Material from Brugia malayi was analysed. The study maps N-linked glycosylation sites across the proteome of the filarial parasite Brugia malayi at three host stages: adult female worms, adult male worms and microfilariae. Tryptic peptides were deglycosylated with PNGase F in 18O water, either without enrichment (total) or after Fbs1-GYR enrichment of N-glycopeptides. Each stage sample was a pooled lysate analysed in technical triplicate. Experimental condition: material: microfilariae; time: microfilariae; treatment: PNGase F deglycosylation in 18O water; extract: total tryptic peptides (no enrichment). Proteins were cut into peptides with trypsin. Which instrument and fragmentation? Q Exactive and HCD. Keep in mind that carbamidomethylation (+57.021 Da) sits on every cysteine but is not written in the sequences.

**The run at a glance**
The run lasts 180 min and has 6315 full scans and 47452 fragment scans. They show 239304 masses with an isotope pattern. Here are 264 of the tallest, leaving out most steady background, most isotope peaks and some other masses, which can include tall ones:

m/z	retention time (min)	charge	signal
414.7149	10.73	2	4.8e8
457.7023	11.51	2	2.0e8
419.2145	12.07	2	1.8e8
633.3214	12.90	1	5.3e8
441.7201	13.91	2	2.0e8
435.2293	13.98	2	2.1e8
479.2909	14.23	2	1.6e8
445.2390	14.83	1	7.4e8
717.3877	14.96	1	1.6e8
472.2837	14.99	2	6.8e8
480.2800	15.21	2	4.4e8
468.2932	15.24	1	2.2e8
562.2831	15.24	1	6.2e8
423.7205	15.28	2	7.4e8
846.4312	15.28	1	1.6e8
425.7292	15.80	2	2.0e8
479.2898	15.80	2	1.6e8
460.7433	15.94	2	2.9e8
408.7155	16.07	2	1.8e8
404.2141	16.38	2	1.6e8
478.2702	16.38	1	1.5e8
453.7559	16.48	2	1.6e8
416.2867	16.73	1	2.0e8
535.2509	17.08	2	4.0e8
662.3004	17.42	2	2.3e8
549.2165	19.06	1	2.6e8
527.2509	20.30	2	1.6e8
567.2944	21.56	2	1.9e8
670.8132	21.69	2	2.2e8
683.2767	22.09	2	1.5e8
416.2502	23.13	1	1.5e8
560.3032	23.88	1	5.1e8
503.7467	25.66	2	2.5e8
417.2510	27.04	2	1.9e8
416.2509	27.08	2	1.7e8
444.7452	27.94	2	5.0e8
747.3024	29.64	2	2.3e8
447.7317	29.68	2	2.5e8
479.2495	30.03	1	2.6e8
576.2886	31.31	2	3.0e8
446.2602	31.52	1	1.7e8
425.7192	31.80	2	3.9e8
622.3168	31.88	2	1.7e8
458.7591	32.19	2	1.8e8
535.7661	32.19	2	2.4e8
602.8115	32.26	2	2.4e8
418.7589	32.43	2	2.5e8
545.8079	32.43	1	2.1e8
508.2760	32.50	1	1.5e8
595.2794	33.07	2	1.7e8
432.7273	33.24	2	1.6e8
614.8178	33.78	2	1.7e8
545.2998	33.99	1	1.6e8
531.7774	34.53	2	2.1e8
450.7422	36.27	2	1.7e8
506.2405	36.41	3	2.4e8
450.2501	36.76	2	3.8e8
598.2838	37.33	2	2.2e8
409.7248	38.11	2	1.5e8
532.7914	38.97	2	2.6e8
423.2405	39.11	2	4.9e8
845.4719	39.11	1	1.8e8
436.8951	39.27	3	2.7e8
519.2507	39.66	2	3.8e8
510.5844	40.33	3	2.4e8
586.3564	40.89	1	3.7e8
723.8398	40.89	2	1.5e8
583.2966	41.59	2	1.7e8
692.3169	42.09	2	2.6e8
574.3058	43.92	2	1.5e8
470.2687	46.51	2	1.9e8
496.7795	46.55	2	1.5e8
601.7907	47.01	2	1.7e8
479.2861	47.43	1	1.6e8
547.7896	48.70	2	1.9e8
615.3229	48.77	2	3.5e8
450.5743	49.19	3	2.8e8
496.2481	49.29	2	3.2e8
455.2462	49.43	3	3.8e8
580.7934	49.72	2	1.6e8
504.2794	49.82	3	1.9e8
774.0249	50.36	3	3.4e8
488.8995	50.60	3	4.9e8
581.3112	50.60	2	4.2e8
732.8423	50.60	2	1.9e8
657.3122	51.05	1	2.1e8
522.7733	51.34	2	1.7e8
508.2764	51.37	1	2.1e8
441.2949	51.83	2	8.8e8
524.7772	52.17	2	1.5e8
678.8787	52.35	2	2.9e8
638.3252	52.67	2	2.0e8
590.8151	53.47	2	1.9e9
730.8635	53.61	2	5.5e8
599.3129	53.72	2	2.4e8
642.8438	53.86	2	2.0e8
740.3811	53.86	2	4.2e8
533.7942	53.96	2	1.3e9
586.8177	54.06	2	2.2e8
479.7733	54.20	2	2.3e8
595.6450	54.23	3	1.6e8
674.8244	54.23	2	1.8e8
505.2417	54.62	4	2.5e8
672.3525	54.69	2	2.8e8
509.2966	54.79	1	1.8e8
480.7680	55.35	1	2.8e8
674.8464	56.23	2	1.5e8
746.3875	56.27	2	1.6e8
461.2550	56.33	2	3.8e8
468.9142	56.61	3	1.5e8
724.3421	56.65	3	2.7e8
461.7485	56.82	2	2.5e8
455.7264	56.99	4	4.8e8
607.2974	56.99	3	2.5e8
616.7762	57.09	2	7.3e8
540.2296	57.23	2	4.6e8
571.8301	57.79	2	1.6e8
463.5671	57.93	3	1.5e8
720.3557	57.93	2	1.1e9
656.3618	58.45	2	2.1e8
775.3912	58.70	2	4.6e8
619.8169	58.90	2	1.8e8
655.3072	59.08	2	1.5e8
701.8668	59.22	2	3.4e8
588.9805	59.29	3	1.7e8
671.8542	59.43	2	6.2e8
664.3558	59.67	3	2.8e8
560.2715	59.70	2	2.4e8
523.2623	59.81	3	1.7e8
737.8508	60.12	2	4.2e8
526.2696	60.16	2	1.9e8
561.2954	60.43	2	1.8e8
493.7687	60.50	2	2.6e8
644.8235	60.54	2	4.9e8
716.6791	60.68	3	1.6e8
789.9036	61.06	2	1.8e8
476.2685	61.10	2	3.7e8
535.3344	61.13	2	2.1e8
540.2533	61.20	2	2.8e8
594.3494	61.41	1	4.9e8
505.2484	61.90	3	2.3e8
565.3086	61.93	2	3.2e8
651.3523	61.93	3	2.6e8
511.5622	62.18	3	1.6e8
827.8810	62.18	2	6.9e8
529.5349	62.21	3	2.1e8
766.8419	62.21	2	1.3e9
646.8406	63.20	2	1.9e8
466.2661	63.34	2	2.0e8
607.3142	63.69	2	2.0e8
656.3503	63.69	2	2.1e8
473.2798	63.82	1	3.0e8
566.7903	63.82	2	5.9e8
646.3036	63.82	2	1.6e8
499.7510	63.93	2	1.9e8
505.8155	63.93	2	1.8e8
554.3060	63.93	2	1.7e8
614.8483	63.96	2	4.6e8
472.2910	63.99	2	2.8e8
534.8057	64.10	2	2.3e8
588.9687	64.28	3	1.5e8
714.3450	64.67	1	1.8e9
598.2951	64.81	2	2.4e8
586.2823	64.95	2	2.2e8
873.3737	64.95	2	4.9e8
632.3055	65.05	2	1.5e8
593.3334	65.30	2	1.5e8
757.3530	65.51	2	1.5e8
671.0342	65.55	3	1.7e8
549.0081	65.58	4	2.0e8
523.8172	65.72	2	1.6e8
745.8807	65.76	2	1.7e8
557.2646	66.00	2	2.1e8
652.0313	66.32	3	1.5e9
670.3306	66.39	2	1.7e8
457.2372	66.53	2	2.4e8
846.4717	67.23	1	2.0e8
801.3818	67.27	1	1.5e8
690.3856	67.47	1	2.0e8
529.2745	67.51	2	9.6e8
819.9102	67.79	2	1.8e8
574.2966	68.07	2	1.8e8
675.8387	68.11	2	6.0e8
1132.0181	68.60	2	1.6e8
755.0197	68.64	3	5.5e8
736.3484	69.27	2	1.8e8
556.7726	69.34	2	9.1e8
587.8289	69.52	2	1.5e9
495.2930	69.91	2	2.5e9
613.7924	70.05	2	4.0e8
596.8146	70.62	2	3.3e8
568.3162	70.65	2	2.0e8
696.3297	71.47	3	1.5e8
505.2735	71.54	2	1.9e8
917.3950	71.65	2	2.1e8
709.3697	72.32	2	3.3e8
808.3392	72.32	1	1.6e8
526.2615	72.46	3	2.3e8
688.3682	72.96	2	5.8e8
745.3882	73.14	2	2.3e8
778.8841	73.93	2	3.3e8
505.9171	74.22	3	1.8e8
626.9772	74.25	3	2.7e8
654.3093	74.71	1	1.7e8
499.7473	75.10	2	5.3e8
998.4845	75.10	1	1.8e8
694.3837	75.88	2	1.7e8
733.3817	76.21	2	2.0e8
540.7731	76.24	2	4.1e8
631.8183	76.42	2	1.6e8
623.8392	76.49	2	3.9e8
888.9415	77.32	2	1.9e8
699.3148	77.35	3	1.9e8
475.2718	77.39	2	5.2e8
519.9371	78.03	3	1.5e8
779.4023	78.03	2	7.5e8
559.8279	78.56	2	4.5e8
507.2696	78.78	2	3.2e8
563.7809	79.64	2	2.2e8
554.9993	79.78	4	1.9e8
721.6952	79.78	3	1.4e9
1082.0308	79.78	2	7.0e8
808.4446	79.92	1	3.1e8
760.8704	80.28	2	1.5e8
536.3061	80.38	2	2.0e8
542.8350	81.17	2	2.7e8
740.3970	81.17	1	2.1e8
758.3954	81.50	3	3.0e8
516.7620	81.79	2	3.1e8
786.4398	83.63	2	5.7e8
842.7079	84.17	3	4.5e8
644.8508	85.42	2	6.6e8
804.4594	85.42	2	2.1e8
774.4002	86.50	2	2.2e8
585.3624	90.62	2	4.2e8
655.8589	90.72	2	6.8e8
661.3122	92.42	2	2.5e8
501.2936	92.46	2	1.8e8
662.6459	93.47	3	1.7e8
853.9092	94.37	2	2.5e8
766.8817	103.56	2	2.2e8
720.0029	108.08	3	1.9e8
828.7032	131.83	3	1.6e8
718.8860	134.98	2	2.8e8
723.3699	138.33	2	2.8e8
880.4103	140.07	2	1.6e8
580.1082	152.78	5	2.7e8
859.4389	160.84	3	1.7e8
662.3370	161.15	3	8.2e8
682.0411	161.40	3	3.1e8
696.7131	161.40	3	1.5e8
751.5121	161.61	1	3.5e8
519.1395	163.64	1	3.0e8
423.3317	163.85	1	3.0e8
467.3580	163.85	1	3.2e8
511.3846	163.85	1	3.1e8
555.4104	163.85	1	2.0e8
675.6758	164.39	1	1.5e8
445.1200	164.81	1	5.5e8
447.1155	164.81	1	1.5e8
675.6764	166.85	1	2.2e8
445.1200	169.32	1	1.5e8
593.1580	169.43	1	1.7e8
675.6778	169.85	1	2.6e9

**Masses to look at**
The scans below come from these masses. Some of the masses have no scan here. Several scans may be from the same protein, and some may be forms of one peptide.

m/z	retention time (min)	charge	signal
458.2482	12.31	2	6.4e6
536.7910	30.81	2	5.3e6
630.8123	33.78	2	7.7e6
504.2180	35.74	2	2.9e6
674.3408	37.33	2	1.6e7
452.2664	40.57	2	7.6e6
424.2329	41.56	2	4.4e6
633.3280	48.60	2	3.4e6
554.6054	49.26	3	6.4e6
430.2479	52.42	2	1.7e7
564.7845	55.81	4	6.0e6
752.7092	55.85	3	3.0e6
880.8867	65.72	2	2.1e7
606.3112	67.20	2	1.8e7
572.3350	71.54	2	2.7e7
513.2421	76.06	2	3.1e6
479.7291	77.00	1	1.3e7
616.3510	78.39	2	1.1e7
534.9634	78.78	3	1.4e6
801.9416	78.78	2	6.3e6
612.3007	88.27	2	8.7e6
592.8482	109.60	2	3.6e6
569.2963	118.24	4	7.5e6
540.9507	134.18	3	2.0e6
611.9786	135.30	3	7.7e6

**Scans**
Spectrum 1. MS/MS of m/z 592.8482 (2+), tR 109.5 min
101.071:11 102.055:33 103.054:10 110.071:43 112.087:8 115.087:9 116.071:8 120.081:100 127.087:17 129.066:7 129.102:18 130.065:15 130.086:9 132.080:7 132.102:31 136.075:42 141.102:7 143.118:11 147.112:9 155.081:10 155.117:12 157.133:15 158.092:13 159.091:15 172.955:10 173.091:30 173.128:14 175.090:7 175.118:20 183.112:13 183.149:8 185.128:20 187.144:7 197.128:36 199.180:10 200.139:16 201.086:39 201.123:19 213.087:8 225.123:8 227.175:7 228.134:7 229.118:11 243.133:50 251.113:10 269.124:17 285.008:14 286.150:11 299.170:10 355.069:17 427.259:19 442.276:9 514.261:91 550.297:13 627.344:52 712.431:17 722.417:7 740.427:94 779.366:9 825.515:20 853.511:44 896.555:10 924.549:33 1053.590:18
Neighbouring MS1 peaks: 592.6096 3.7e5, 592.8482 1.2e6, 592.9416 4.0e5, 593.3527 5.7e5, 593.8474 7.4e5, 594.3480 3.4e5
Best match: ERLDILIAEL [firm, 99%]
From: Proteasome subunit alpha type (bma-pas-5, A0A0K0IYH9)
Assignments: 102.055 -> a1; 112.087 -> immonium R-NH3; 132.102 -> y1; 243.133 -> y2-H2O; 269.124 -> b2-NH3; 286.150 -> b2; 427.259 -> b7²⁺; 514.261 -> b4; 627.344 -> b5; 712.431 -> a6; 722.417 -> b6-H2O; 740.427 -> b6; 825.515 -> a7; 853.511 -> b7; 896.555 -> a8; 924.549 -> b8; 1053.590 -> b9

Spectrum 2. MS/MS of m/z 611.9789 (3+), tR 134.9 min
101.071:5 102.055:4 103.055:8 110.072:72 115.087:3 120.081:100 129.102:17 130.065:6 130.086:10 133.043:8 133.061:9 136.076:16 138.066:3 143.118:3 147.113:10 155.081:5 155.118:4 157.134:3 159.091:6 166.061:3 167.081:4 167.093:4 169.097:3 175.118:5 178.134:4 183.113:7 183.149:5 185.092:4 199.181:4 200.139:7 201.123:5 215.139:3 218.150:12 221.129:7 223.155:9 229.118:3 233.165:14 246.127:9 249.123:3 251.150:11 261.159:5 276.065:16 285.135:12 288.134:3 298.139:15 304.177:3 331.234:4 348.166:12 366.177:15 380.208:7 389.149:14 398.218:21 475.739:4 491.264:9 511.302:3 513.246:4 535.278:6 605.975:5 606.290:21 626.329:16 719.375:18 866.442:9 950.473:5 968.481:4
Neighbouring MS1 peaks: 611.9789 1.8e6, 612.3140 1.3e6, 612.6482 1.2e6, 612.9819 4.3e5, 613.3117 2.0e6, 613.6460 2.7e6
Best match: LFHLDPSGTFIDCLAK [firm, 99%]
From: Proteasome subunit alpha type (bma-pas-5, A0A0K0IYH9)
Assignments: 110.072 -> immonium H; 120.081 -> immonium F; 129.102 -> y1-H2O; 130.086 -> y1-NH3; 133.043 -> immonium C(cam); 147.113 -> y1; 167.081 -> internal PS-H2O; 185.092 -> internal PS; 200.139 -> y2-H2O; 201.123 -> y2-NH3; 218.150 -> y2; 221.129 -> internal TF-CO; 223.155 -> internal HL-CO; 229.118 -> internal LD; 233.165 -> a2; 249.123 -> internal TF; 251.150 -> internal HL; 261.159 -> b2; 276.065 -> internal DC; 285.135 -> internal FH; 331.234 -> y3; 366.177 -> internal HLD; 380.208 -> b3-H2O; 389.149 -> internal IDC; 398.218 -> b3; 475.739 -> b9-H2O²⁺; 491.264 -> y4; 511.302 -> b4; 513.246 -> internal FHLD; 605.975 -> precursor-H2O³⁺; 606.290 -> y5; 626.329 -> b5; 719.375 -> y6; 866.442 -> y7; 950.473 -> b9-H2O; 968.481 -> b9

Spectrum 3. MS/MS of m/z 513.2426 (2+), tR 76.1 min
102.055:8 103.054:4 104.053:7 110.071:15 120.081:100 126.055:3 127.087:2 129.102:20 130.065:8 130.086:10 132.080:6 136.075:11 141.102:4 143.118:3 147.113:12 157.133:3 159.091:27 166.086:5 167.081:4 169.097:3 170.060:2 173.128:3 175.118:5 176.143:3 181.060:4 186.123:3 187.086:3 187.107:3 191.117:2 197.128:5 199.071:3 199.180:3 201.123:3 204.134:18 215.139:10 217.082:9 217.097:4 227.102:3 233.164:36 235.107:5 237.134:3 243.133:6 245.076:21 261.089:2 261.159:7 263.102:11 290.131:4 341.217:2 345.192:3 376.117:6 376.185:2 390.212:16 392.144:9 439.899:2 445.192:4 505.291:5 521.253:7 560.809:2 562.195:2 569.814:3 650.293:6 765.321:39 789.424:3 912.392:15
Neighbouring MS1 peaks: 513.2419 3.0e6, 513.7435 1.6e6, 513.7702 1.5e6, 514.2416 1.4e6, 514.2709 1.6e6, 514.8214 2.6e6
Best match: LFDEMWGK [firm, 99%]
From: Bm10898 (Bm10898, A0A0H5SBM0)
Assignments: 102.055 -> immonium E; 104.053 -> immonium M; 120.081 -> immonium F; 129.102 -> y1-H2O; 130.086 -> y1-NH3; 147.113 -> y1; 159.091 -> immonium W; 186.123 -> y2-H2O; 187.107 -> y2-NH3; 204.134 -> y2; 217.082 -> internal DE-CO; 233.164 -> a2; 235.107 -> internal FD-CO; 245.076 -> internal DE; 261.089 -> internal EM; 261.159 -> b2; 263.102 -> internal FD; 376.117 -> internal DEM; 376.185 -> b3; 390.212 -> y3; 392.144 -> internal FDE; 521.253 -> y4; 562.195 -> internal DEMW; 650.293 -> y5; 765.321 -> y6; 912.392 -> y7

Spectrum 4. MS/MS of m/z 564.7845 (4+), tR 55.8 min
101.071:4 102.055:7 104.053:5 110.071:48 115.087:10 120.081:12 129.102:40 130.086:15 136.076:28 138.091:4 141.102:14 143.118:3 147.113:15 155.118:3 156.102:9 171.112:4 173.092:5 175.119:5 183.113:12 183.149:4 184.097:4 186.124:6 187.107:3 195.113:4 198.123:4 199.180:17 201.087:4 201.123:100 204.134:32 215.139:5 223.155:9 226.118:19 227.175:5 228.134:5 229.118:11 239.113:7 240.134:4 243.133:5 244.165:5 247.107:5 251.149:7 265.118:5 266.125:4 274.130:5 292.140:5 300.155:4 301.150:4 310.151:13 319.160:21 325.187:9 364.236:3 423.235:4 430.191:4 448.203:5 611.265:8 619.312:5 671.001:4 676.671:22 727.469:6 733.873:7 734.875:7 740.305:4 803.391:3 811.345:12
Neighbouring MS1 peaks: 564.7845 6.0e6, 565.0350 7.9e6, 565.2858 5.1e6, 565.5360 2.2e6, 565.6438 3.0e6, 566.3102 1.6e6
Best match: DLATHINEKPQVVAEYEN[Deamidated]GK [firm, 99%]
From: BMA-MBF-1 (bma-mbf-1, A0A0H5SBF1)
Assignments: 101.071 -> immonium Q; 102.055 -> immonium E; 110.071 -> immonium H; 129.102 -> y1-H2O; 130.086 -> y1-NH3; 136.076 -> immonium Y; 143.118 -> internal VA-CO; 147.113 -> y1; 171.112 -> internal VA; 173.092 -> internal AT; 186.124 -> y2-H2O; 187.107 -> y2-NH3; 198.123 -> internal PQ-CO; 201.087 -> internal AE; 201.123 -> a2; 204.134 -> y2; 223.155 -> internal HI-CO; 226.118 -> internal PQ; 228.134 -> internal IN; 229.118 -> b2; 239.113 -> internal TH; 251.149 -> internal HI; 292.140 -> internal ATH-H2O; 300.155 -> b3; 301.150 -> y3-H2O; 310.151 -> internal ATH; 319.160 -> y3; 325.187 -> internal PQV; 423.235 -> internal LATH; 430.191 -> y4-H2O; 448.203 -> y4; 611.265 -> y5; 619.312 -> y16³⁺; 676.671 -> y18³⁺; 740.305 -> y6; 803.391 -> y14²⁺; 811.345 -> y7

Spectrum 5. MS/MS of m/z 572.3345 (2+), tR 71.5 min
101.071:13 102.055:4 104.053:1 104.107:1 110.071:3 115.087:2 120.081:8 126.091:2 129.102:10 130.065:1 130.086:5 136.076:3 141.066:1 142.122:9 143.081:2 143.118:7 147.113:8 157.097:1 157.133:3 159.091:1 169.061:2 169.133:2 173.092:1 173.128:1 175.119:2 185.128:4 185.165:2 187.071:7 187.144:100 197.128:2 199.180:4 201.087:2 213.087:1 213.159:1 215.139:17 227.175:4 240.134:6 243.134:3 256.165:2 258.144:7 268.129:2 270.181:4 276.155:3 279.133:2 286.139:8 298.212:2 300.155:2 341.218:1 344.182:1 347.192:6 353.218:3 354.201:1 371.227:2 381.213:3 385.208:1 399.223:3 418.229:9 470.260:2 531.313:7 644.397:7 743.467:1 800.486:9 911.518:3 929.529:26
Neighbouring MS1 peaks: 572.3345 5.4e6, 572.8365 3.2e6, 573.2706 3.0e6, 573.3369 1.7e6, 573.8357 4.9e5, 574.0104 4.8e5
Best match: TIEGVILAAEK [firm, 99%]
From: Proteasome subunit alpha type (bma-pas-5, A0A0K0IYH9)
Assignments: 102.055 -> immonium E; 115.087 -> internal AA-CO; 129.102 -> y1-H2O; 130.086 -> y1-NH3; 143.081 -> internal AA; 147.113 -> y1; 157.097 -> internal GV; 157.133 -> internal LA-CO; 169.061 -> internal EG-H2O; 173.092 -> internal AE-CO; 185.128 -> internal LA; 185.165 -> internal VI-CO; 187.071 -> internal EG; 187.144 -> a2; 197.128 -> b2-H2O; 199.180 -> internal IL-CO; 201.087 -> internal AE; 213.159 -> internal VI; 215.139 -> b2; 227.175 -> internal IL; 243.134 -> internal IE; 256.165 -> internal LAA; 258.144 -> y2-H2O; 268.129 -> internal EGV-H2O; 270.181 -> internal GVI; 276.155 -> y2; 286.139 -> internal EGV; 298.212 -> internal ILA; 300.155 -> internal IEG; 344.182 -> b3; 347.192 -> y3; 385.208 -> internal LAAE; 399.223 -> internal IEGV; 418.229 -> y4; 531.313 -> y5; 644.397 -> y6; 743.467 -> y7; 800.486 -> y8; 911.518 -> y9-H2O; 929.529 -> y9

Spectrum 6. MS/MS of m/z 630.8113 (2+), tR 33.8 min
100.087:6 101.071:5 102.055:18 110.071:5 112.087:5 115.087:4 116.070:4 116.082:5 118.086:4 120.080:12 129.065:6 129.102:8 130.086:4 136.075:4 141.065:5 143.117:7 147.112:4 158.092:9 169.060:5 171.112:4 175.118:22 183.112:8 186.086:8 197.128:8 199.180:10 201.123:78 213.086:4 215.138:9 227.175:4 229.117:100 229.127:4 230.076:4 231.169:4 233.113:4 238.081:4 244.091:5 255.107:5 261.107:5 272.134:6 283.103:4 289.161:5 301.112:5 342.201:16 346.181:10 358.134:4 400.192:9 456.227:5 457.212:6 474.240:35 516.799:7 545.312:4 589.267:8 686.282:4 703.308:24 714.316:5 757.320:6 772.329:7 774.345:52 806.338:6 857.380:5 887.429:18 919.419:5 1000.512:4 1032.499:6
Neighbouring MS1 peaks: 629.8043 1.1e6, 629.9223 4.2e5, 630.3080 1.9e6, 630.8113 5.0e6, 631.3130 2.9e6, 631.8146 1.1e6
Best match: no reliable match

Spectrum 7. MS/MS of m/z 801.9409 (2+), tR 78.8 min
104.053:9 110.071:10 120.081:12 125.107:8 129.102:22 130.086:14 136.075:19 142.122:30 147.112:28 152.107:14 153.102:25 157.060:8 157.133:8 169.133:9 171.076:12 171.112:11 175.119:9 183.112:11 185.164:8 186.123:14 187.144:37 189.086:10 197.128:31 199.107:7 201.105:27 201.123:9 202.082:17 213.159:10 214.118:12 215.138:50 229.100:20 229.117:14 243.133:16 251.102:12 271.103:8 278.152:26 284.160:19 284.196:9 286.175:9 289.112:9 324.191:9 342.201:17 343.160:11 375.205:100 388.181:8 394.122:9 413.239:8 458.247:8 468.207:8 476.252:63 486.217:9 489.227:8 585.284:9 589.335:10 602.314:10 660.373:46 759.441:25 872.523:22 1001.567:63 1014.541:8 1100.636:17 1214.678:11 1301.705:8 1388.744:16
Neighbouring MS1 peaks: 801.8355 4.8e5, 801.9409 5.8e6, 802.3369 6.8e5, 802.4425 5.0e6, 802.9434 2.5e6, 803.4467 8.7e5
Best match: LTSSNVELVAITPMK [firm, 99%]
From: Proteasome subunit alpha type (bma-pas-5, A0A0K0IYH9)
Assignments: 104.053 -> immonium M; 129.102 -> y1-H2O; 130.086 -> y1-NH3; 147.112 -> y1; 171.076 -> internal TS-H2O; 171.112 -> internal VA; 185.164 -> internal LV-CO; 186.123 -> internal NV-CO; 187.144 -> a2; 189.086 -> internal TS; 197.128 -> b2-H2O; 199.107 -> internal TP; 201.105 -> internal PM-CO; 201.123 -> internal VE-CO; 202.082 -> internal SN; 213.159 -> internal LV; 214.118 -> internal NV; 215.138 -> b2; 229.100 -> internal PM; 229.117 -> internal VE; 243.133 -> internal EL; 271.103 -> internal SSN-H2O; 278.152 -> y2; 284.160 -> b3-H2O; 284.196 -> internal LVA; 286.175 -> internal AIT; 289.112 -> internal SSN; 324.191 -> internal VEL-H2O; 342.201 -> internal VEL; 343.160 -> internal NVE; 375.205 -> y3; 388.181 -> internal SSNV; 413.239 -> internal ELVA; 458.247 -> y4-H2O; 476.252 -> y4; 486.217 -> b5-NH3; 585.284 -> b6-NH3; 589.335 -> y5; 602.314 -> b6; 660.373 -> y6; 759.441 -> y7; 872.523 -> y8; 1001.567 -> y9; 1014.541 -> b10; 1100.636 -> y10; 1214.678 -> y11; 1301.705 -> y12; 1388.744 -> y13

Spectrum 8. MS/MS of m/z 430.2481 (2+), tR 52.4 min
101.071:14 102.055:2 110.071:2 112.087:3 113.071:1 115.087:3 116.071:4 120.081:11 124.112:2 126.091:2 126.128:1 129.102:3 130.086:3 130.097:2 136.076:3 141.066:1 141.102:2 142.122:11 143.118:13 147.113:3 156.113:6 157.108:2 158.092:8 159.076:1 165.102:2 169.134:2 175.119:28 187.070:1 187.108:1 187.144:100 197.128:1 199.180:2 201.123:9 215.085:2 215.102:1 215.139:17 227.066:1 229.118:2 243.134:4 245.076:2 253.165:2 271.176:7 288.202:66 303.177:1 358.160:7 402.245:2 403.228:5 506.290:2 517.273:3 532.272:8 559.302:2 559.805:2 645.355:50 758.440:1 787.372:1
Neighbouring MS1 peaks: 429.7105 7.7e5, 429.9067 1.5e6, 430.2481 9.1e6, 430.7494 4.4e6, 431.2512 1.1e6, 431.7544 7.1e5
Best match: TILEDIR [firm, 99%]
From: BMA-UEV-1 (bma-uev-1, A0A0H5S385)
Assignments: 102.055 -> immonium E; 112.087 -> immonium R-NH3; 157.108 -> y1-H2O; 158.092 -> y1-NH3; 175.119 -> y1; 187.144 -> a2; 197.128 -> b2-H2O; 201.123 -> internal DI-CO; 215.139 -> b2; 227.066 -> internal ED-H2O; 229.118 -> internal DI; 243.134 -> internal LE; 245.076 -> internal ED; 271.176 -> y2-NH3; 288.202 -> y2; 358.160 -> internal LED; 403.228 -> y3; 532.272 -> y4; 645.355 -> y5; 758.440 -> y6

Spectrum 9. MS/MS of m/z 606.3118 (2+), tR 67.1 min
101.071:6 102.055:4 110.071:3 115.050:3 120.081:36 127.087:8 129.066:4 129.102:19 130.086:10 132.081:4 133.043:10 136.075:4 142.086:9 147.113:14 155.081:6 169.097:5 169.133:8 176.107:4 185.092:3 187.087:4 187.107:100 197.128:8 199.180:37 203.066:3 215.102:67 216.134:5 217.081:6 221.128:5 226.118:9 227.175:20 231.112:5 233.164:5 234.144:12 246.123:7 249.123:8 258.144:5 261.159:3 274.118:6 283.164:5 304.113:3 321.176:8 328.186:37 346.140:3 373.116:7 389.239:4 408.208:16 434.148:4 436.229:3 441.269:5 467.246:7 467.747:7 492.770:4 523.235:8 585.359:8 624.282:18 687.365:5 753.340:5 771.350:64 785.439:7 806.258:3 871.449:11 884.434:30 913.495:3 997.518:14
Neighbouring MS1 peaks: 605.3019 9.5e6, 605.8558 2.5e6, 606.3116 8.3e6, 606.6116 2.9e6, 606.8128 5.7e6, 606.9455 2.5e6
Best match: DVLIFTDSSSK [firm, 99%]
From: Strictosidine synthase family protein (Bm10670, A0A4E9G1A5)
Assignments: 120.081 -> immonium F; 129.102 -> y1-H2O; 130.086 -> y1-NH3; 147.113 -> y1; 187.107 -> a2; 199.180 -> internal LI-CO; 203.066 -> internal DS; 215.102 -> b2; 216.134 -> y2-H2O; 217.081 -> internal TD; 221.128 -> internal FT-CO; 227.175 -> internal LI; 231.112 -> internal FT-H2O; 233.164 -> internal IF-CO; 234.144 -> y2; 249.123 -> internal FT; 261.159 -> internal IF; 304.113 -> internal TDS; 321.176 -> y3; 328.186 -> b3; 408.208 -> y4; 441.269 -> b4; 523.235 -> y5; 624.282 -> y6; 753.340 -> y7-H2O; 771.350 -> y7; 884.434 -> y8; 997.518 -> y9

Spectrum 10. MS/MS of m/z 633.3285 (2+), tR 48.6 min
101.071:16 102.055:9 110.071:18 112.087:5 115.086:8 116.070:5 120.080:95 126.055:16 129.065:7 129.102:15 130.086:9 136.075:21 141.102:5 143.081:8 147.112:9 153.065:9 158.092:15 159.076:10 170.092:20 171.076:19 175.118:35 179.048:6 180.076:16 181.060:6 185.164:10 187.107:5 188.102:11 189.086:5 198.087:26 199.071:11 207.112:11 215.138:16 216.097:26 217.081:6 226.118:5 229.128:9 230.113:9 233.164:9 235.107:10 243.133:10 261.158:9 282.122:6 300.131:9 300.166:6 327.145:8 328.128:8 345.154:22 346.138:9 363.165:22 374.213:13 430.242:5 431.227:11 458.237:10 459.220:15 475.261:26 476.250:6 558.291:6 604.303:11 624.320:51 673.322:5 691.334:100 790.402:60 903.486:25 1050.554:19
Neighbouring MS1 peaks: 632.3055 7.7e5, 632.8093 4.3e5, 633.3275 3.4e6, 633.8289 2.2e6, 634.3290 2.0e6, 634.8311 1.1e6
Best match: QSFLVSETGAAR [firm, 99%]
From: Strictosidine synthase family protein (Bm10670, A0A4E9G1A5)
Assignments: 101.071 -> a1; 102.055 -> immonium E; 112.087 -> immonium R-NH3; 115.086 -> internal AA-CO; 120.080 -> immonium F; 129.065 -> internal GA; 143.081 -> internal AA; 158.092 -> y1-NH3; 159.076 -> internal TG; 175.118 -> y1; 187.107 -> internal VS; 188.102 -> a2; 189.086 -> internal SE-CO; 198.087 -> b2-H2O; 199.071 -> b2-NH3; 207.112 -> internal SF-CO; 216.097 -> b2; 217.081 -> internal SE; 229.128 -> y2-NH3; 230.113 -> internal TGA; 233.164 -> internal FL-CO; 235.107 -> internal SF; 261.158 -> internal FL; 300.166 -> y3-NH3; 345.154 -> b3-H2O; 346.138 -> b3-NH3; 363.165 -> b3; 374.213 -> y4; 458.237 -> b4-H2O; 459.220 -> b4-NH3; 475.261 -> y5; 476.250 -> b4; 558.291 -> b5-NH3; 604.303 -> y6; 624.320 -> precursor-H2O²⁺; 673.322 -> y7-H2O; 691.334 -> y7; 790.402 -> y8; 903.486 -> y9; 1050.554 -> y10

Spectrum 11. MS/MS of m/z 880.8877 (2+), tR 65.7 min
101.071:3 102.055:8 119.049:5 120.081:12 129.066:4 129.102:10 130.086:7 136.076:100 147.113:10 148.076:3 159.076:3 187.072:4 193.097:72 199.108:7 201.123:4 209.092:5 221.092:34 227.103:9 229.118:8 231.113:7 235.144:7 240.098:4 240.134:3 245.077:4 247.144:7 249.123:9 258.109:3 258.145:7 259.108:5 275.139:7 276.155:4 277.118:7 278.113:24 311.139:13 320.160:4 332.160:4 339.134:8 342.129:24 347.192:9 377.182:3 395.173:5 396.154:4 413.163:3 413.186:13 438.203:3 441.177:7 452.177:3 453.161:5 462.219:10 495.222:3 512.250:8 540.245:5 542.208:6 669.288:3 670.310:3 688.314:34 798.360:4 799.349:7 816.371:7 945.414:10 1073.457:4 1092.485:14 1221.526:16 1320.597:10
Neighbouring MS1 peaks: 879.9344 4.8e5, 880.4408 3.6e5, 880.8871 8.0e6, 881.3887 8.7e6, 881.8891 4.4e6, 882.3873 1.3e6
Best match: GYGYVEFEQPEDAEK [firm, 99%]
From: BMA-RNP-5 (bma-rnp-5, A0A0K0JG35)
Assignments: 101.071 -> immonium Q; 102.055 -> immonium E; 120.081 -> immonium F; 129.102 -> y1-H2O; 130.086 -> y1-NH3; 136.076 -> immonium Y; 147.113 -> y1; 159.076 -> internal DA-CO; 187.072 -> internal DA; 193.097 -> a2; 199.108 -> internal PE-CO; 201.123 -> internal VE-CO; 209.092 -> internal PE-H2O; 221.092 -> b2; 227.103 -> internal PE; 229.118 -> internal VE; 240.098 -> internal EQ-H2O; 245.077 -> internal ED; 249.123 -> internal EF-CO; 258.109 -> internal EQ; 258.145 -> y2-H2O; 259.108 -> internal EF-H2O; 276.155 -> y2; 277.118 -> internal EF; 278.113 -> b3; 320.160 -> internal GYV; 342.129 -> internal PED; 347.192 -> y3; 441.177 -> b4; 462.219 -> y4; 512.250 -> a5; 540.245 -> b5; 542.208 -> internal PEDAE; 669.288 -> b6; 670.310 -> y6-H2O; 688.314 -> y6; 799.349 -> y7-NH3; 1073.457 -> b9; 1092.485 -> y9; 1221.526 -> y10; 1320.597 -> y11

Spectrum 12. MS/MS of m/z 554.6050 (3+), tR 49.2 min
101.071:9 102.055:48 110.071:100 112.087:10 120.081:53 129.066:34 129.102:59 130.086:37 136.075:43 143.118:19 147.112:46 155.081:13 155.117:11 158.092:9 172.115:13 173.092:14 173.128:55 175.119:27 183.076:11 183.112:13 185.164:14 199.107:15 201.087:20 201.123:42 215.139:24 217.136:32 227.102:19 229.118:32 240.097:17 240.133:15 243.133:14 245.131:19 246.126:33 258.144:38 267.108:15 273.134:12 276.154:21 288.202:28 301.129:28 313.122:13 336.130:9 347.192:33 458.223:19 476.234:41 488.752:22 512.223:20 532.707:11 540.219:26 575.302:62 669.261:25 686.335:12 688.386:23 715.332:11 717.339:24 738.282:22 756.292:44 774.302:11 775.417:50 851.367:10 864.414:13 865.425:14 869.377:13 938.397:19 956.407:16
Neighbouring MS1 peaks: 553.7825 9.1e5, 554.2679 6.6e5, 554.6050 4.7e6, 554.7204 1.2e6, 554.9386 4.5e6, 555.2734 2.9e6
Best match: EQYHESISLVEAEK [firm, 99%]
From: Proteasome subunit alpha type (bma-pas-5, A0A0K0IYH9)
Assignments: 101.071 -> immonium Q; 102.055 -> a1; 110.071 -> immonium H; 129.102 -> y1-H2O; 130.086 -> y1-NH3; 136.075 -> immonium Y; 147.112 -> y1; 173.092 -> internal EA-CO; 173.128 -> internal SI-CO; 183.076 -> internal EA-H2O; 183.112 -> internal SI-H2O; 201.087 -> internal EA; 201.123 -> internal SI; 229.118 -> internal VE; 240.097 -> b2-H2O; 258.144 -> y2-H2O; 267.108 -> internal HE; 273.134 -> internal YH-CO; 276.154 -> y2; 301.129 -> internal YH; 347.192 -> y3; 458.223 -> y4-H2O; 476.234 -> y4; 540.219 -> b4-H2O; 575.302 -> y5; 669.261 -> b5-H2O; 688.386 -> y6; 756.292 -> b6-H2O; 774.302 -> b6; 775.417 -> y7; 869.377 -> b7-H2O; 956.407 -> b8-H2O

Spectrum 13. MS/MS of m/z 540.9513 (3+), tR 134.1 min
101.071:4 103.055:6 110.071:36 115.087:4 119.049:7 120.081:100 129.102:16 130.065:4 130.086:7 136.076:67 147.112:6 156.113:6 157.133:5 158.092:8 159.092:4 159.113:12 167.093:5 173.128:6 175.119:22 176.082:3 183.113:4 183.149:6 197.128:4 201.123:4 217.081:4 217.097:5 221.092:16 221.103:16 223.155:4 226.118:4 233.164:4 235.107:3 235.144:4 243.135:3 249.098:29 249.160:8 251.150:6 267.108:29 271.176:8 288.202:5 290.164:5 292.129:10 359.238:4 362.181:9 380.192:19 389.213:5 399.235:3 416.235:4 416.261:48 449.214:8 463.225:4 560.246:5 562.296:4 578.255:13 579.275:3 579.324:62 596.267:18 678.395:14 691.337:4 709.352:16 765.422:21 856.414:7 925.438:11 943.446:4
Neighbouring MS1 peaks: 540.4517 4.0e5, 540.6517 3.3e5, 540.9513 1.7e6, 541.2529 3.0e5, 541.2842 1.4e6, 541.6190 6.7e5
Best match: EHLSEIFSVYGALR [firm, 99%]
From: BMA-RNP-5 (bma-rnp-5, A0A0K0JG35)
Assignments: 110.071 -> immonium H; 120.081 -> immonium F; 136.076 -> immonium Y; 158.092 -> y1-NH3; 173.128 -> internal LS-CO; 175.119 -> y1; 183.113 -> internal LS-H2O; 201.123 -> internal LS; 217.081 -> internal SE; 217.097 -> internal FS-H2O; 221.092 -> internal YG; 223.155 -> internal HL-CO; 235.107 -> internal FS; 243.135 -> internal EI; 249.098 -> b2-H2O; 251.150 -> internal HL; 267.108 -> b2; 271.176 -> y2-NH3; 288.202 -> y2; 290.164 -> y5²⁺; 292.129 -> internal YGA; 359.238 -> y3; 362.181 -> b3-H2O; 380.192 -> b3; 399.235 -> y4-NH3; 416.261 -> y4; 449.214 -> b4-H2O; 463.225 -> b8-H2O²⁺; 562.296 -> y5-NH3; 578.255 -> b5-H2O; 579.324 -> y5; 596.267 -> b5; 678.395 -> y6; 691.337 -> b6-H2O; 709.352 -> b6; 765.422 -> y7; 856.414 -> b7; 925.438 -> b8-H2O; 943.446 -> b8

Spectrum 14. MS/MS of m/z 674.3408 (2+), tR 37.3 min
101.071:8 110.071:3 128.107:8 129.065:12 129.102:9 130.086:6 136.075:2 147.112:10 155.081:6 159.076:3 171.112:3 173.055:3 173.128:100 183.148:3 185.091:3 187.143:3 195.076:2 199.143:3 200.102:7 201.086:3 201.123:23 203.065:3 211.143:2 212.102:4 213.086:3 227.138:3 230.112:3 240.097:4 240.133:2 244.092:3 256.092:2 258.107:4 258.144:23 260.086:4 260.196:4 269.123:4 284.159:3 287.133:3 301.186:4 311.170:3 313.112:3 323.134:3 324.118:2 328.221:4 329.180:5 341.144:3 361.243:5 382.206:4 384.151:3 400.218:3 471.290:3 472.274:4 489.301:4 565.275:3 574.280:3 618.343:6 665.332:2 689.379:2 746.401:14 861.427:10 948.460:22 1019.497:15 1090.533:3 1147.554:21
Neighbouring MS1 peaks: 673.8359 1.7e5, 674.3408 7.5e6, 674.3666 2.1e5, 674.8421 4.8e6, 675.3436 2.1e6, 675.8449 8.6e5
Best match: SIGAASDGAEQTLK [firm, 99%]
From: Proteasome subunit alpha type (bma-pas-5, A0A0K0IYH9)
Assignments: 101.071 -> immonium Q; 129.065 -> internal GA; 129.102 -> y1-H2O; 130.086 -> y1-NH3; 147.112 -> y1; 159.076 -> internal AS; 171.112 -> internal IG; 173.055 -> internal DG; 173.128 -> a2; 200.102 -> internal GAA; 201.086 -> internal AE; 201.123 -> b2; 203.065 -> internal SD; 212.102 -> internal QT-H2O; 230.112 -> internal QT; 240.097 -> internal EQ-H2O; 240.133 -> b3-H2O; 244.092 -> internal DGA; 258.107 -> internal EQ; 258.144 -> b3; 260.086 -> internal SDG; 260.196 -> y2; 287.133 -> internal GAAS; 301.186 -> a4; 311.170 -> b4-H2O; 329.180 -> b4; 361.243 -> y3; 382.206 -> b5-H2O; 400.218 -> b5; 471.290 -> y4-H2O; 472.274 -> y4-NH3; 489.301 -> y4; 565.275 -> y12-H2O²⁺; 574.280 -> y12²⁺; 618.343 -> y5; 665.332 -> precursor-H2O²⁺; 689.379 -> y6; 746.401 -> y7; 861.427 -> y8; 948.460 -> y9; 1019.497 -> y10; 1090.533 -> y11; 1147.554 -> y12

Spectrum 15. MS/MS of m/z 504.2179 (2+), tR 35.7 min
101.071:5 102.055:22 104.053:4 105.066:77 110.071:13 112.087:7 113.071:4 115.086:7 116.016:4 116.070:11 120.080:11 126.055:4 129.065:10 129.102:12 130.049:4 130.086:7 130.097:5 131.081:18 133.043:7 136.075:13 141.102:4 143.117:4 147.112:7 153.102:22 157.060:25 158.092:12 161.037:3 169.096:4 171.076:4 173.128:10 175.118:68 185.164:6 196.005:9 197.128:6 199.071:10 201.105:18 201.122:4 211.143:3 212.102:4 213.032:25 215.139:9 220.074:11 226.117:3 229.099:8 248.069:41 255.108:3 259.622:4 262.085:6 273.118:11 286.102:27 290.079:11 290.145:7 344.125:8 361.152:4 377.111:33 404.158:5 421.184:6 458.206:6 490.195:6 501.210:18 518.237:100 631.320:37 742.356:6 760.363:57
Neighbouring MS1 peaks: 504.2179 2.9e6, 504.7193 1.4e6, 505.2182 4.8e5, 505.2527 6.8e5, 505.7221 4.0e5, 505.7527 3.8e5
Best match: SCELPMDR [firm, 99%]
From: BMA-RNP-5 (bma-rnp-5, A0A0K0JG35)
Assignments: 102.055 -> immonium E; 104.053 -> immonium M; 112.087 -> immonium R-NH3; 133.043 -> immonium C(cam); 158.092 -> y1-NH3; 175.118 -> y1; 201.105 -> internal PM-CO; 211.143 -> internal LP; 220.074 -> a2; 229.099 -> internal PM; 248.069 -> b2; 259.622 -> y4²⁺; 262.085 -> internal CE-CO; 273.118 -> y2-NH3; 290.079 -> internal CE; 290.145 -> y2; 344.125 -> internal PMD; 377.111 -> b3; 404.158 -> y3-NH3; 421.184 -> y3; 490.195 -> b4; 501.210 -> y4-NH3; 518.237 -> y4; 631.320 -> y5; 742.356 -> y6-H2O; 760.363 -> y6

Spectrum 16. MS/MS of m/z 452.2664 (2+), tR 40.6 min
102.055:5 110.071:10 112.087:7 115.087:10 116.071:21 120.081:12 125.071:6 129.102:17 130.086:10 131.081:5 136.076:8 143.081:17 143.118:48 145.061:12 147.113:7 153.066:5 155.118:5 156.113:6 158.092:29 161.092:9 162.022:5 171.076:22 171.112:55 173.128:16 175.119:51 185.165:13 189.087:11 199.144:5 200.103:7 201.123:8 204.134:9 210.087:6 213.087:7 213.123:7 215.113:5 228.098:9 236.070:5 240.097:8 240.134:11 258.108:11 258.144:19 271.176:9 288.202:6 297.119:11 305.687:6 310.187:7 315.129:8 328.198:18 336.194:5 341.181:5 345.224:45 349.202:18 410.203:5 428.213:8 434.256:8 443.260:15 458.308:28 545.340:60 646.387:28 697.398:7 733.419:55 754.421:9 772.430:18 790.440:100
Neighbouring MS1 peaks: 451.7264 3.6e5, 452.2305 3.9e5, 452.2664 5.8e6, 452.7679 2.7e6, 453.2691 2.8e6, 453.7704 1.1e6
Best match: LGSTSIGIR [firm, 99%]
From: Proteasome subunit alpha type (bma-pas-5, A0A0K0IYH9)
Assignments: 112.087 -> immonium R-NH3; 143.118 -> a2; 145.061 -> internal GS; 158.092 -> y1-NH3; 161.092 -> internal ST-CO; 171.076 -> internal ST-H2O; 171.112 -> b2; 173.128 -> internal SI-CO; 175.119 -> y1; 189.087 -> internal ST; 201.123 -> internal SI; 240.134 -> b3-H2O; 258.144 -> b3; 271.176 -> y2-NH3; 288.202 -> y2; 328.198 -> y3-NH3; 341.181 -> b4-H2O; 345.224 -> y3; 428.213 -> b5-H2O; 443.260 -> precursor-H2O²⁺; 458.308 -> y4; 545.340 -> y5; 646.387 -> y6; 733.419 -> y7; 772.430 -> y8-H2O; 790.440 -> y8

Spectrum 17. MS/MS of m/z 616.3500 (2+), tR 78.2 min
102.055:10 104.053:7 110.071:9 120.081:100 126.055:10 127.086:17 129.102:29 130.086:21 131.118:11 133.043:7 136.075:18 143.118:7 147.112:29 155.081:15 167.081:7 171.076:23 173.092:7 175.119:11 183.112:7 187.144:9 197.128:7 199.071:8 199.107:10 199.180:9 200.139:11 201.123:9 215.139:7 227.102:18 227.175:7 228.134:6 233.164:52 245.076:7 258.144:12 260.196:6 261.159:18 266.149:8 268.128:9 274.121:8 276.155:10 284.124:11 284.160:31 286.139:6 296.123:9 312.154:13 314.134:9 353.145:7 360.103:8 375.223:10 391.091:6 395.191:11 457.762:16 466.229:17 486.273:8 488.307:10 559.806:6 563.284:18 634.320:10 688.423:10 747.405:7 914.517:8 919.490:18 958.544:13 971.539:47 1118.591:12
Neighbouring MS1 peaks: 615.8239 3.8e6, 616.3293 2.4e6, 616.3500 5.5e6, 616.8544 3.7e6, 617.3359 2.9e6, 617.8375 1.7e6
Best match: IFGPESIIVEK [firm, 99%]
From: Strictosidine synthase family protein (Bm10670, A0A4E9G1A5)
Assignments: 102.055 -> immonium E; 120.081 -> immonium F; 127.086 -> internal GP-CO; 129.102 -> y1-H2O; 130.086 -> y1-NH3; 147.112 -> y1; 155.081 -> internal GP; 183.112 -> internal SI-H2O; 199.107 -> internal PE-CO; 199.180 -> internal II-CO; 201.123 -> internal SI; 227.102 -> internal PE; 227.175 -> internal II; 233.164 -> a2; 258.144 -> y2-H2O; 261.159 -> b2; 276.155 -> y2; 284.124 -> internal GPE; 296.123 -> internal PES-H2O; 314.134 -> internal PES; 375.223 -> y3; 457.762 -> y8²⁺; 486.273 -> y9²⁺; 488.307 -> y4; 559.806 -> y10²⁺; 688.423 -> y6; 914.517 -> y8; 971.539 -> y9

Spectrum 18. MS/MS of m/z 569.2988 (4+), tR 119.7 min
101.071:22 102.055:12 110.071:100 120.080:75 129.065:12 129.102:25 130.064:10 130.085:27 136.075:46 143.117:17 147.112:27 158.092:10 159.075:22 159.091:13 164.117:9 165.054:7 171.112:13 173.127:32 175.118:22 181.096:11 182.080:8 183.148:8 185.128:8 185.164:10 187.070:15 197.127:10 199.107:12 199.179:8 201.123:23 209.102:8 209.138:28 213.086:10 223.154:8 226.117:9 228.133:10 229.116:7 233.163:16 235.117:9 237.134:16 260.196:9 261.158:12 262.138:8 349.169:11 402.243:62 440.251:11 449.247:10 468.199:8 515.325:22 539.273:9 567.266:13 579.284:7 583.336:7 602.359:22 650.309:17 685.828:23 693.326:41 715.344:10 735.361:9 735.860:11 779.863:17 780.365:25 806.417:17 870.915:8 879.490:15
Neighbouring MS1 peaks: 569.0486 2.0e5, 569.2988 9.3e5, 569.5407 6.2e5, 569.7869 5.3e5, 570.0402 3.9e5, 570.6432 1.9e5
Best match: no peptide assigned

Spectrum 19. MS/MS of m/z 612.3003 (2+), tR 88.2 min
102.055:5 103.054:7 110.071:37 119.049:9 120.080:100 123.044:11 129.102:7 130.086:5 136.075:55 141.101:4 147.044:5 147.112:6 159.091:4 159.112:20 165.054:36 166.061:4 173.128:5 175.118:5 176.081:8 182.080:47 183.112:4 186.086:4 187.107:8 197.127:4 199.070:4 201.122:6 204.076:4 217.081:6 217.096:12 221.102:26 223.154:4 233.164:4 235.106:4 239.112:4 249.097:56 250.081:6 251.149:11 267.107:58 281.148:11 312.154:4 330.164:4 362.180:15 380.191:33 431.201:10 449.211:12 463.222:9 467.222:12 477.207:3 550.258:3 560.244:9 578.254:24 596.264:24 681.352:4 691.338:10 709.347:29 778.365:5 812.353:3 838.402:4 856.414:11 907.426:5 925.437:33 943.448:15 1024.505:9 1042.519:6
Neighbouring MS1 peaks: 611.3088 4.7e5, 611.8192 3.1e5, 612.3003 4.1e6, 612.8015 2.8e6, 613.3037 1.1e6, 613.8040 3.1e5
Against scan 13, this peptide measures about 397.25 Da lighter. Shared peaks include scan 13's b2, b3, b5, b6, b7 and b8. Moved by the same mass: scan 13's y5 to 182.080 (y1 here), y6 to 281.148 (y2 here).
Best match: EHLSEIFSVY [firm, 99%]
From: BMA-RNP-5 (bma-rnp-5, A0A0K0JG35)
Assignments: 102.055 -> a1; 110.071 -> immonium H; 120.080 -> immonium F; 136.075 -> immonium Y; 159.112 -> internal SV-CO; 173.128 -> internal LS-CO; 182.080 -> y1; 183.112 -> internal LS-H2O; 187.107 -> internal SV; 199.070 -> internal SE-H2O; 201.122 -> internal LS; 217.081 -> internal SE; 217.096 -> internal FS-H2O; 223.154 -> internal HL-CO; 235.106 -> internal FS; 239.112 -> a2; 249.097 -> b2-H2O; 251.149 -> internal HL; 267.107 -> b2; 281.148 -> y2; 312.154 -> internal LSE-H2O; 330.164 -> internal LSE; 362.180 -> b3-H2O; 380.191 -> b3; 449.211 -> b4-H2O; 463.222 -> b8-H2O²⁺; 467.222 -> b4; 578.254 -> b5-H2O; 596.264 -> b5; 681.352 -> a6; 691.338 -> b6-H2O; 709.347 -> b6; 838.402 -> b7-H2O; 856.414 -> b7; 925.437 -> b8-H2O; 943.448 -> b8; 1024.505 -> b9-H2O; 1042.519 -> b9

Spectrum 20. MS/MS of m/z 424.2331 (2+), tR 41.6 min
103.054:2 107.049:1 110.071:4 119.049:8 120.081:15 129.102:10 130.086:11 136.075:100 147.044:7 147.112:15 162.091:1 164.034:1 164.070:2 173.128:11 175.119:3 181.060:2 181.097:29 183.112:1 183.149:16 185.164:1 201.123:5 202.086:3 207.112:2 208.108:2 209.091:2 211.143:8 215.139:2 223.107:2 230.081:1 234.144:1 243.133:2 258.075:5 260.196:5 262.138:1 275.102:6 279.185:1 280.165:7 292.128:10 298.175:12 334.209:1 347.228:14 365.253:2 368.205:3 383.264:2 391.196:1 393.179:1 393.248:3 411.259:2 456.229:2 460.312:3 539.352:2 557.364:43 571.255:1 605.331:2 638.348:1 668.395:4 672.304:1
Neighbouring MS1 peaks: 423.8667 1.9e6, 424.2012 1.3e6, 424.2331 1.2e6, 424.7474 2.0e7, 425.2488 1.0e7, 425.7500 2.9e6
Best match: IEVIMDK [good, 90%]
From: Strictosidine synthase family protein (Bm10670, A0A4E9G1A5)
Assignments: 129.102 -> y1-H2O; 130.086 -> y1-NH3; 147.112 -> y1; 215.139 -> a2; 243.133 -> b2; 262.138 -> y2; 393.179 -> y3; 605.331 -> y5

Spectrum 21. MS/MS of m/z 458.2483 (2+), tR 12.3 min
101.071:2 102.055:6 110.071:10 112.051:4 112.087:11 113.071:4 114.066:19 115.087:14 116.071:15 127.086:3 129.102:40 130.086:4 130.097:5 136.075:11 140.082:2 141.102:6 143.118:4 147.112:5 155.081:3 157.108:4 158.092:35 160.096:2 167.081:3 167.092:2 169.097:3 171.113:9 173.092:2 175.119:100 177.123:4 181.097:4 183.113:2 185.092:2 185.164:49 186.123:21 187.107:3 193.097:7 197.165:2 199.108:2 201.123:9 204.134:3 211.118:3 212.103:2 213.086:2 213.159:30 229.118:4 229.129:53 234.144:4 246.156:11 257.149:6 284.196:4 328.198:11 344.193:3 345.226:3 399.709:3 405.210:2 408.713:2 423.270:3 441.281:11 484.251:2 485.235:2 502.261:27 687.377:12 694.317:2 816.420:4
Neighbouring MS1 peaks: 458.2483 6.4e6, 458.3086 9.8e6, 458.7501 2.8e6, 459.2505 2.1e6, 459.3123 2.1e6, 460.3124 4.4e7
Best match: VEGKPTER [good, 95%]
From: BMA-RNP-5 (bma-rnp-5, A0A0K0JG35)
Assignments: 102.055 -> immonium E; 112.087 -> immonium R-NH3; 157.108 -> y1-H2O; 158.092 -> y1-NH3; 175.119 -> y1; 199.108 -> b4-NH3²⁺; 201.123 -> a2; 229.118 -> b2; 344.193 -> y6²⁺; 399.709 -> y7-H2O²⁺; 405.210 -> y3; 408.713 -> y7²⁺; 484.251 -> y4-H2O; 485.235 -> y4-NH3; 502.261 -> y4; 687.377 -> y6; 816.420 -> y7

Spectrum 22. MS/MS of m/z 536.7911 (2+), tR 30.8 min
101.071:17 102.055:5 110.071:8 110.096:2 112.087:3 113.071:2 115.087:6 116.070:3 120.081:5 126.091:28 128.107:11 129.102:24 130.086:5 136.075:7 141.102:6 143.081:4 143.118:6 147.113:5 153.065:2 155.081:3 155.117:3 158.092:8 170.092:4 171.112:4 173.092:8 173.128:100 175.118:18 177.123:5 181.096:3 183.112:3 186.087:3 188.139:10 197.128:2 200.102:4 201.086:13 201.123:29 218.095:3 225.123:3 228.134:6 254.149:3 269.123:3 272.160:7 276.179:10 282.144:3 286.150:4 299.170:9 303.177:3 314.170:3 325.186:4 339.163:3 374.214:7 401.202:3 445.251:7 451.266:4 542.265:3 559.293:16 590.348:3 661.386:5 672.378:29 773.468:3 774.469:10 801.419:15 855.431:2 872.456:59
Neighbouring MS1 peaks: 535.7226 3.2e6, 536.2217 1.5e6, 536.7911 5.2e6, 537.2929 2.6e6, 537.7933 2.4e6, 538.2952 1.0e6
Best match: TVAELNAAQR [firm, 99%]
From: BMA-MBF-1 (bma-mbf-1, A0A0H5SBF1)
Assignments: 101.071 -> immonium Q; 102.055 -> immonium E; 112.087 -> immonium R-NH3; 115.087 -> internal AA-CO; 143.081 -> internal AA; 143.118 -> internal VA-CO; 158.092 -> y1-NH3; 171.112 -> internal VA; 173.092 -> internal AE-CO; 173.128 -> a2; 175.118 -> y1; 183.112 -> b2-H2O; 186.087 -> internal NA; 200.102 -> internal AQ; 201.086 -> internal AE; 201.123 -> b2; 228.134 -> internal LN; 254.149 -> b3-H2O; 272.160 -> b3; 286.150 -> y2-NH3; 299.170 -> internal LNA; 303.177 -> y2; 314.170 -> internal AEL; 374.214 -> y3; 401.202 -> b4; 445.251 -> y4; 542.265 -> y5-NH3; 559.293 -> y5; 672.378 -> y6; 801.419 -> y7; 855.431 -> y8-NH3; 872.456 -> y8

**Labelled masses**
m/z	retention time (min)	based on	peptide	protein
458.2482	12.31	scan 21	VEGKPTER	bma-rnp-5
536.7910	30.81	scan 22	TVAELNAAQR	bma-mbf-1
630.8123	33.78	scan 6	unassigned	-
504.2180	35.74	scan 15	SCELPMDR	bma-rnp-5
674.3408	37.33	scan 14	SIGAASDGAEQTLK	bma-pas-5
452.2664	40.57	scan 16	LGSTSIGIR	bma-pas-5
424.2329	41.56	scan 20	IEVIMDK	Strictosidine synthase family protein (A0A4E9G1A5)
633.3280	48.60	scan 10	QSFLVSETGAAR	Strictosidine synthase family protein (A0A4E9G1A5)
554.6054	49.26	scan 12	EQYHESISLVEAEK	bma-pas-5
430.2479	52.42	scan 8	TILEDIR	bma-uev-1
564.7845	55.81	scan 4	DLATHINEKPQVVAEYEN[Deamidated]GK	bma-mbf-1
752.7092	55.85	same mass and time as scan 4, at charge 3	DLATHINEKPQVVAEYEN[Deamidated]GK	bma-mbf-1
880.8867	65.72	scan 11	GYGYVEFEQPEDAEK	bma-rnp-5
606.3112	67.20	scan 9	DVLIFTDSSSK	Strictosidine synthase family protein (A0A4E9G1A5)
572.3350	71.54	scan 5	TIEGVILAAEK	bma-pas-5
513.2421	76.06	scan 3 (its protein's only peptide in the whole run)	LFDEMWGK	Bm10898 (A0A0H5SBM0) (rests on one peptide)
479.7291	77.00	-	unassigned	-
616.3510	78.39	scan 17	IFGPESIIVEK	Strictosidine synthase family protein (A0A4E9G1A5)
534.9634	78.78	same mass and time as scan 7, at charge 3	LTSSNVELVAITPMK	bma-pas-5
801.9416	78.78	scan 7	LTSSNVELVAITPMK	bma-pas-5
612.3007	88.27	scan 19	EHLSEIFSVY	bma-rnp-5
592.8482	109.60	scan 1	ERLDILIAEL	bma-pas-5
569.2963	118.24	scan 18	unassigned	-
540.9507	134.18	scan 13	EHLSEIFSVYGALR	bma-rnp-5
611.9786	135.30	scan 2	LFHLDPSGTFIDCLAK	bma-pas-5

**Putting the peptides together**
- Scans 1, 2, 5, 7, 12, 14 and 16: 7 peptides of Proteasome subunit alpha type (bma-pas-5, A0A0K0IYH9). These scans cover residues 33-52, 152-195, 209-223 and 239-248 of its 248 residues.
- Scans 4 and 22: 2 peptides of BMA-MBF-1 (bma-mbf-1, A0A0H5SBF1). These scans cover residues 31-40 and 101-120 of its 158 residues.
- Scans 9, 10, 17 and 20: 4 peptides of Strictosidine synthase family protein (Bm10670, A0A4E9G1A5). These scans cover residues 61-71, 175-185, 214-220 and 234-245 of its 387 residues.
- Scans 11, 13, 15, 19 and 21: 5 peptides of BMA-RNP-5 (bma-rnp-5, A0A0K0JG35). These scans cover residues 2-9, 169-190 and 198-212 of its 296 residues.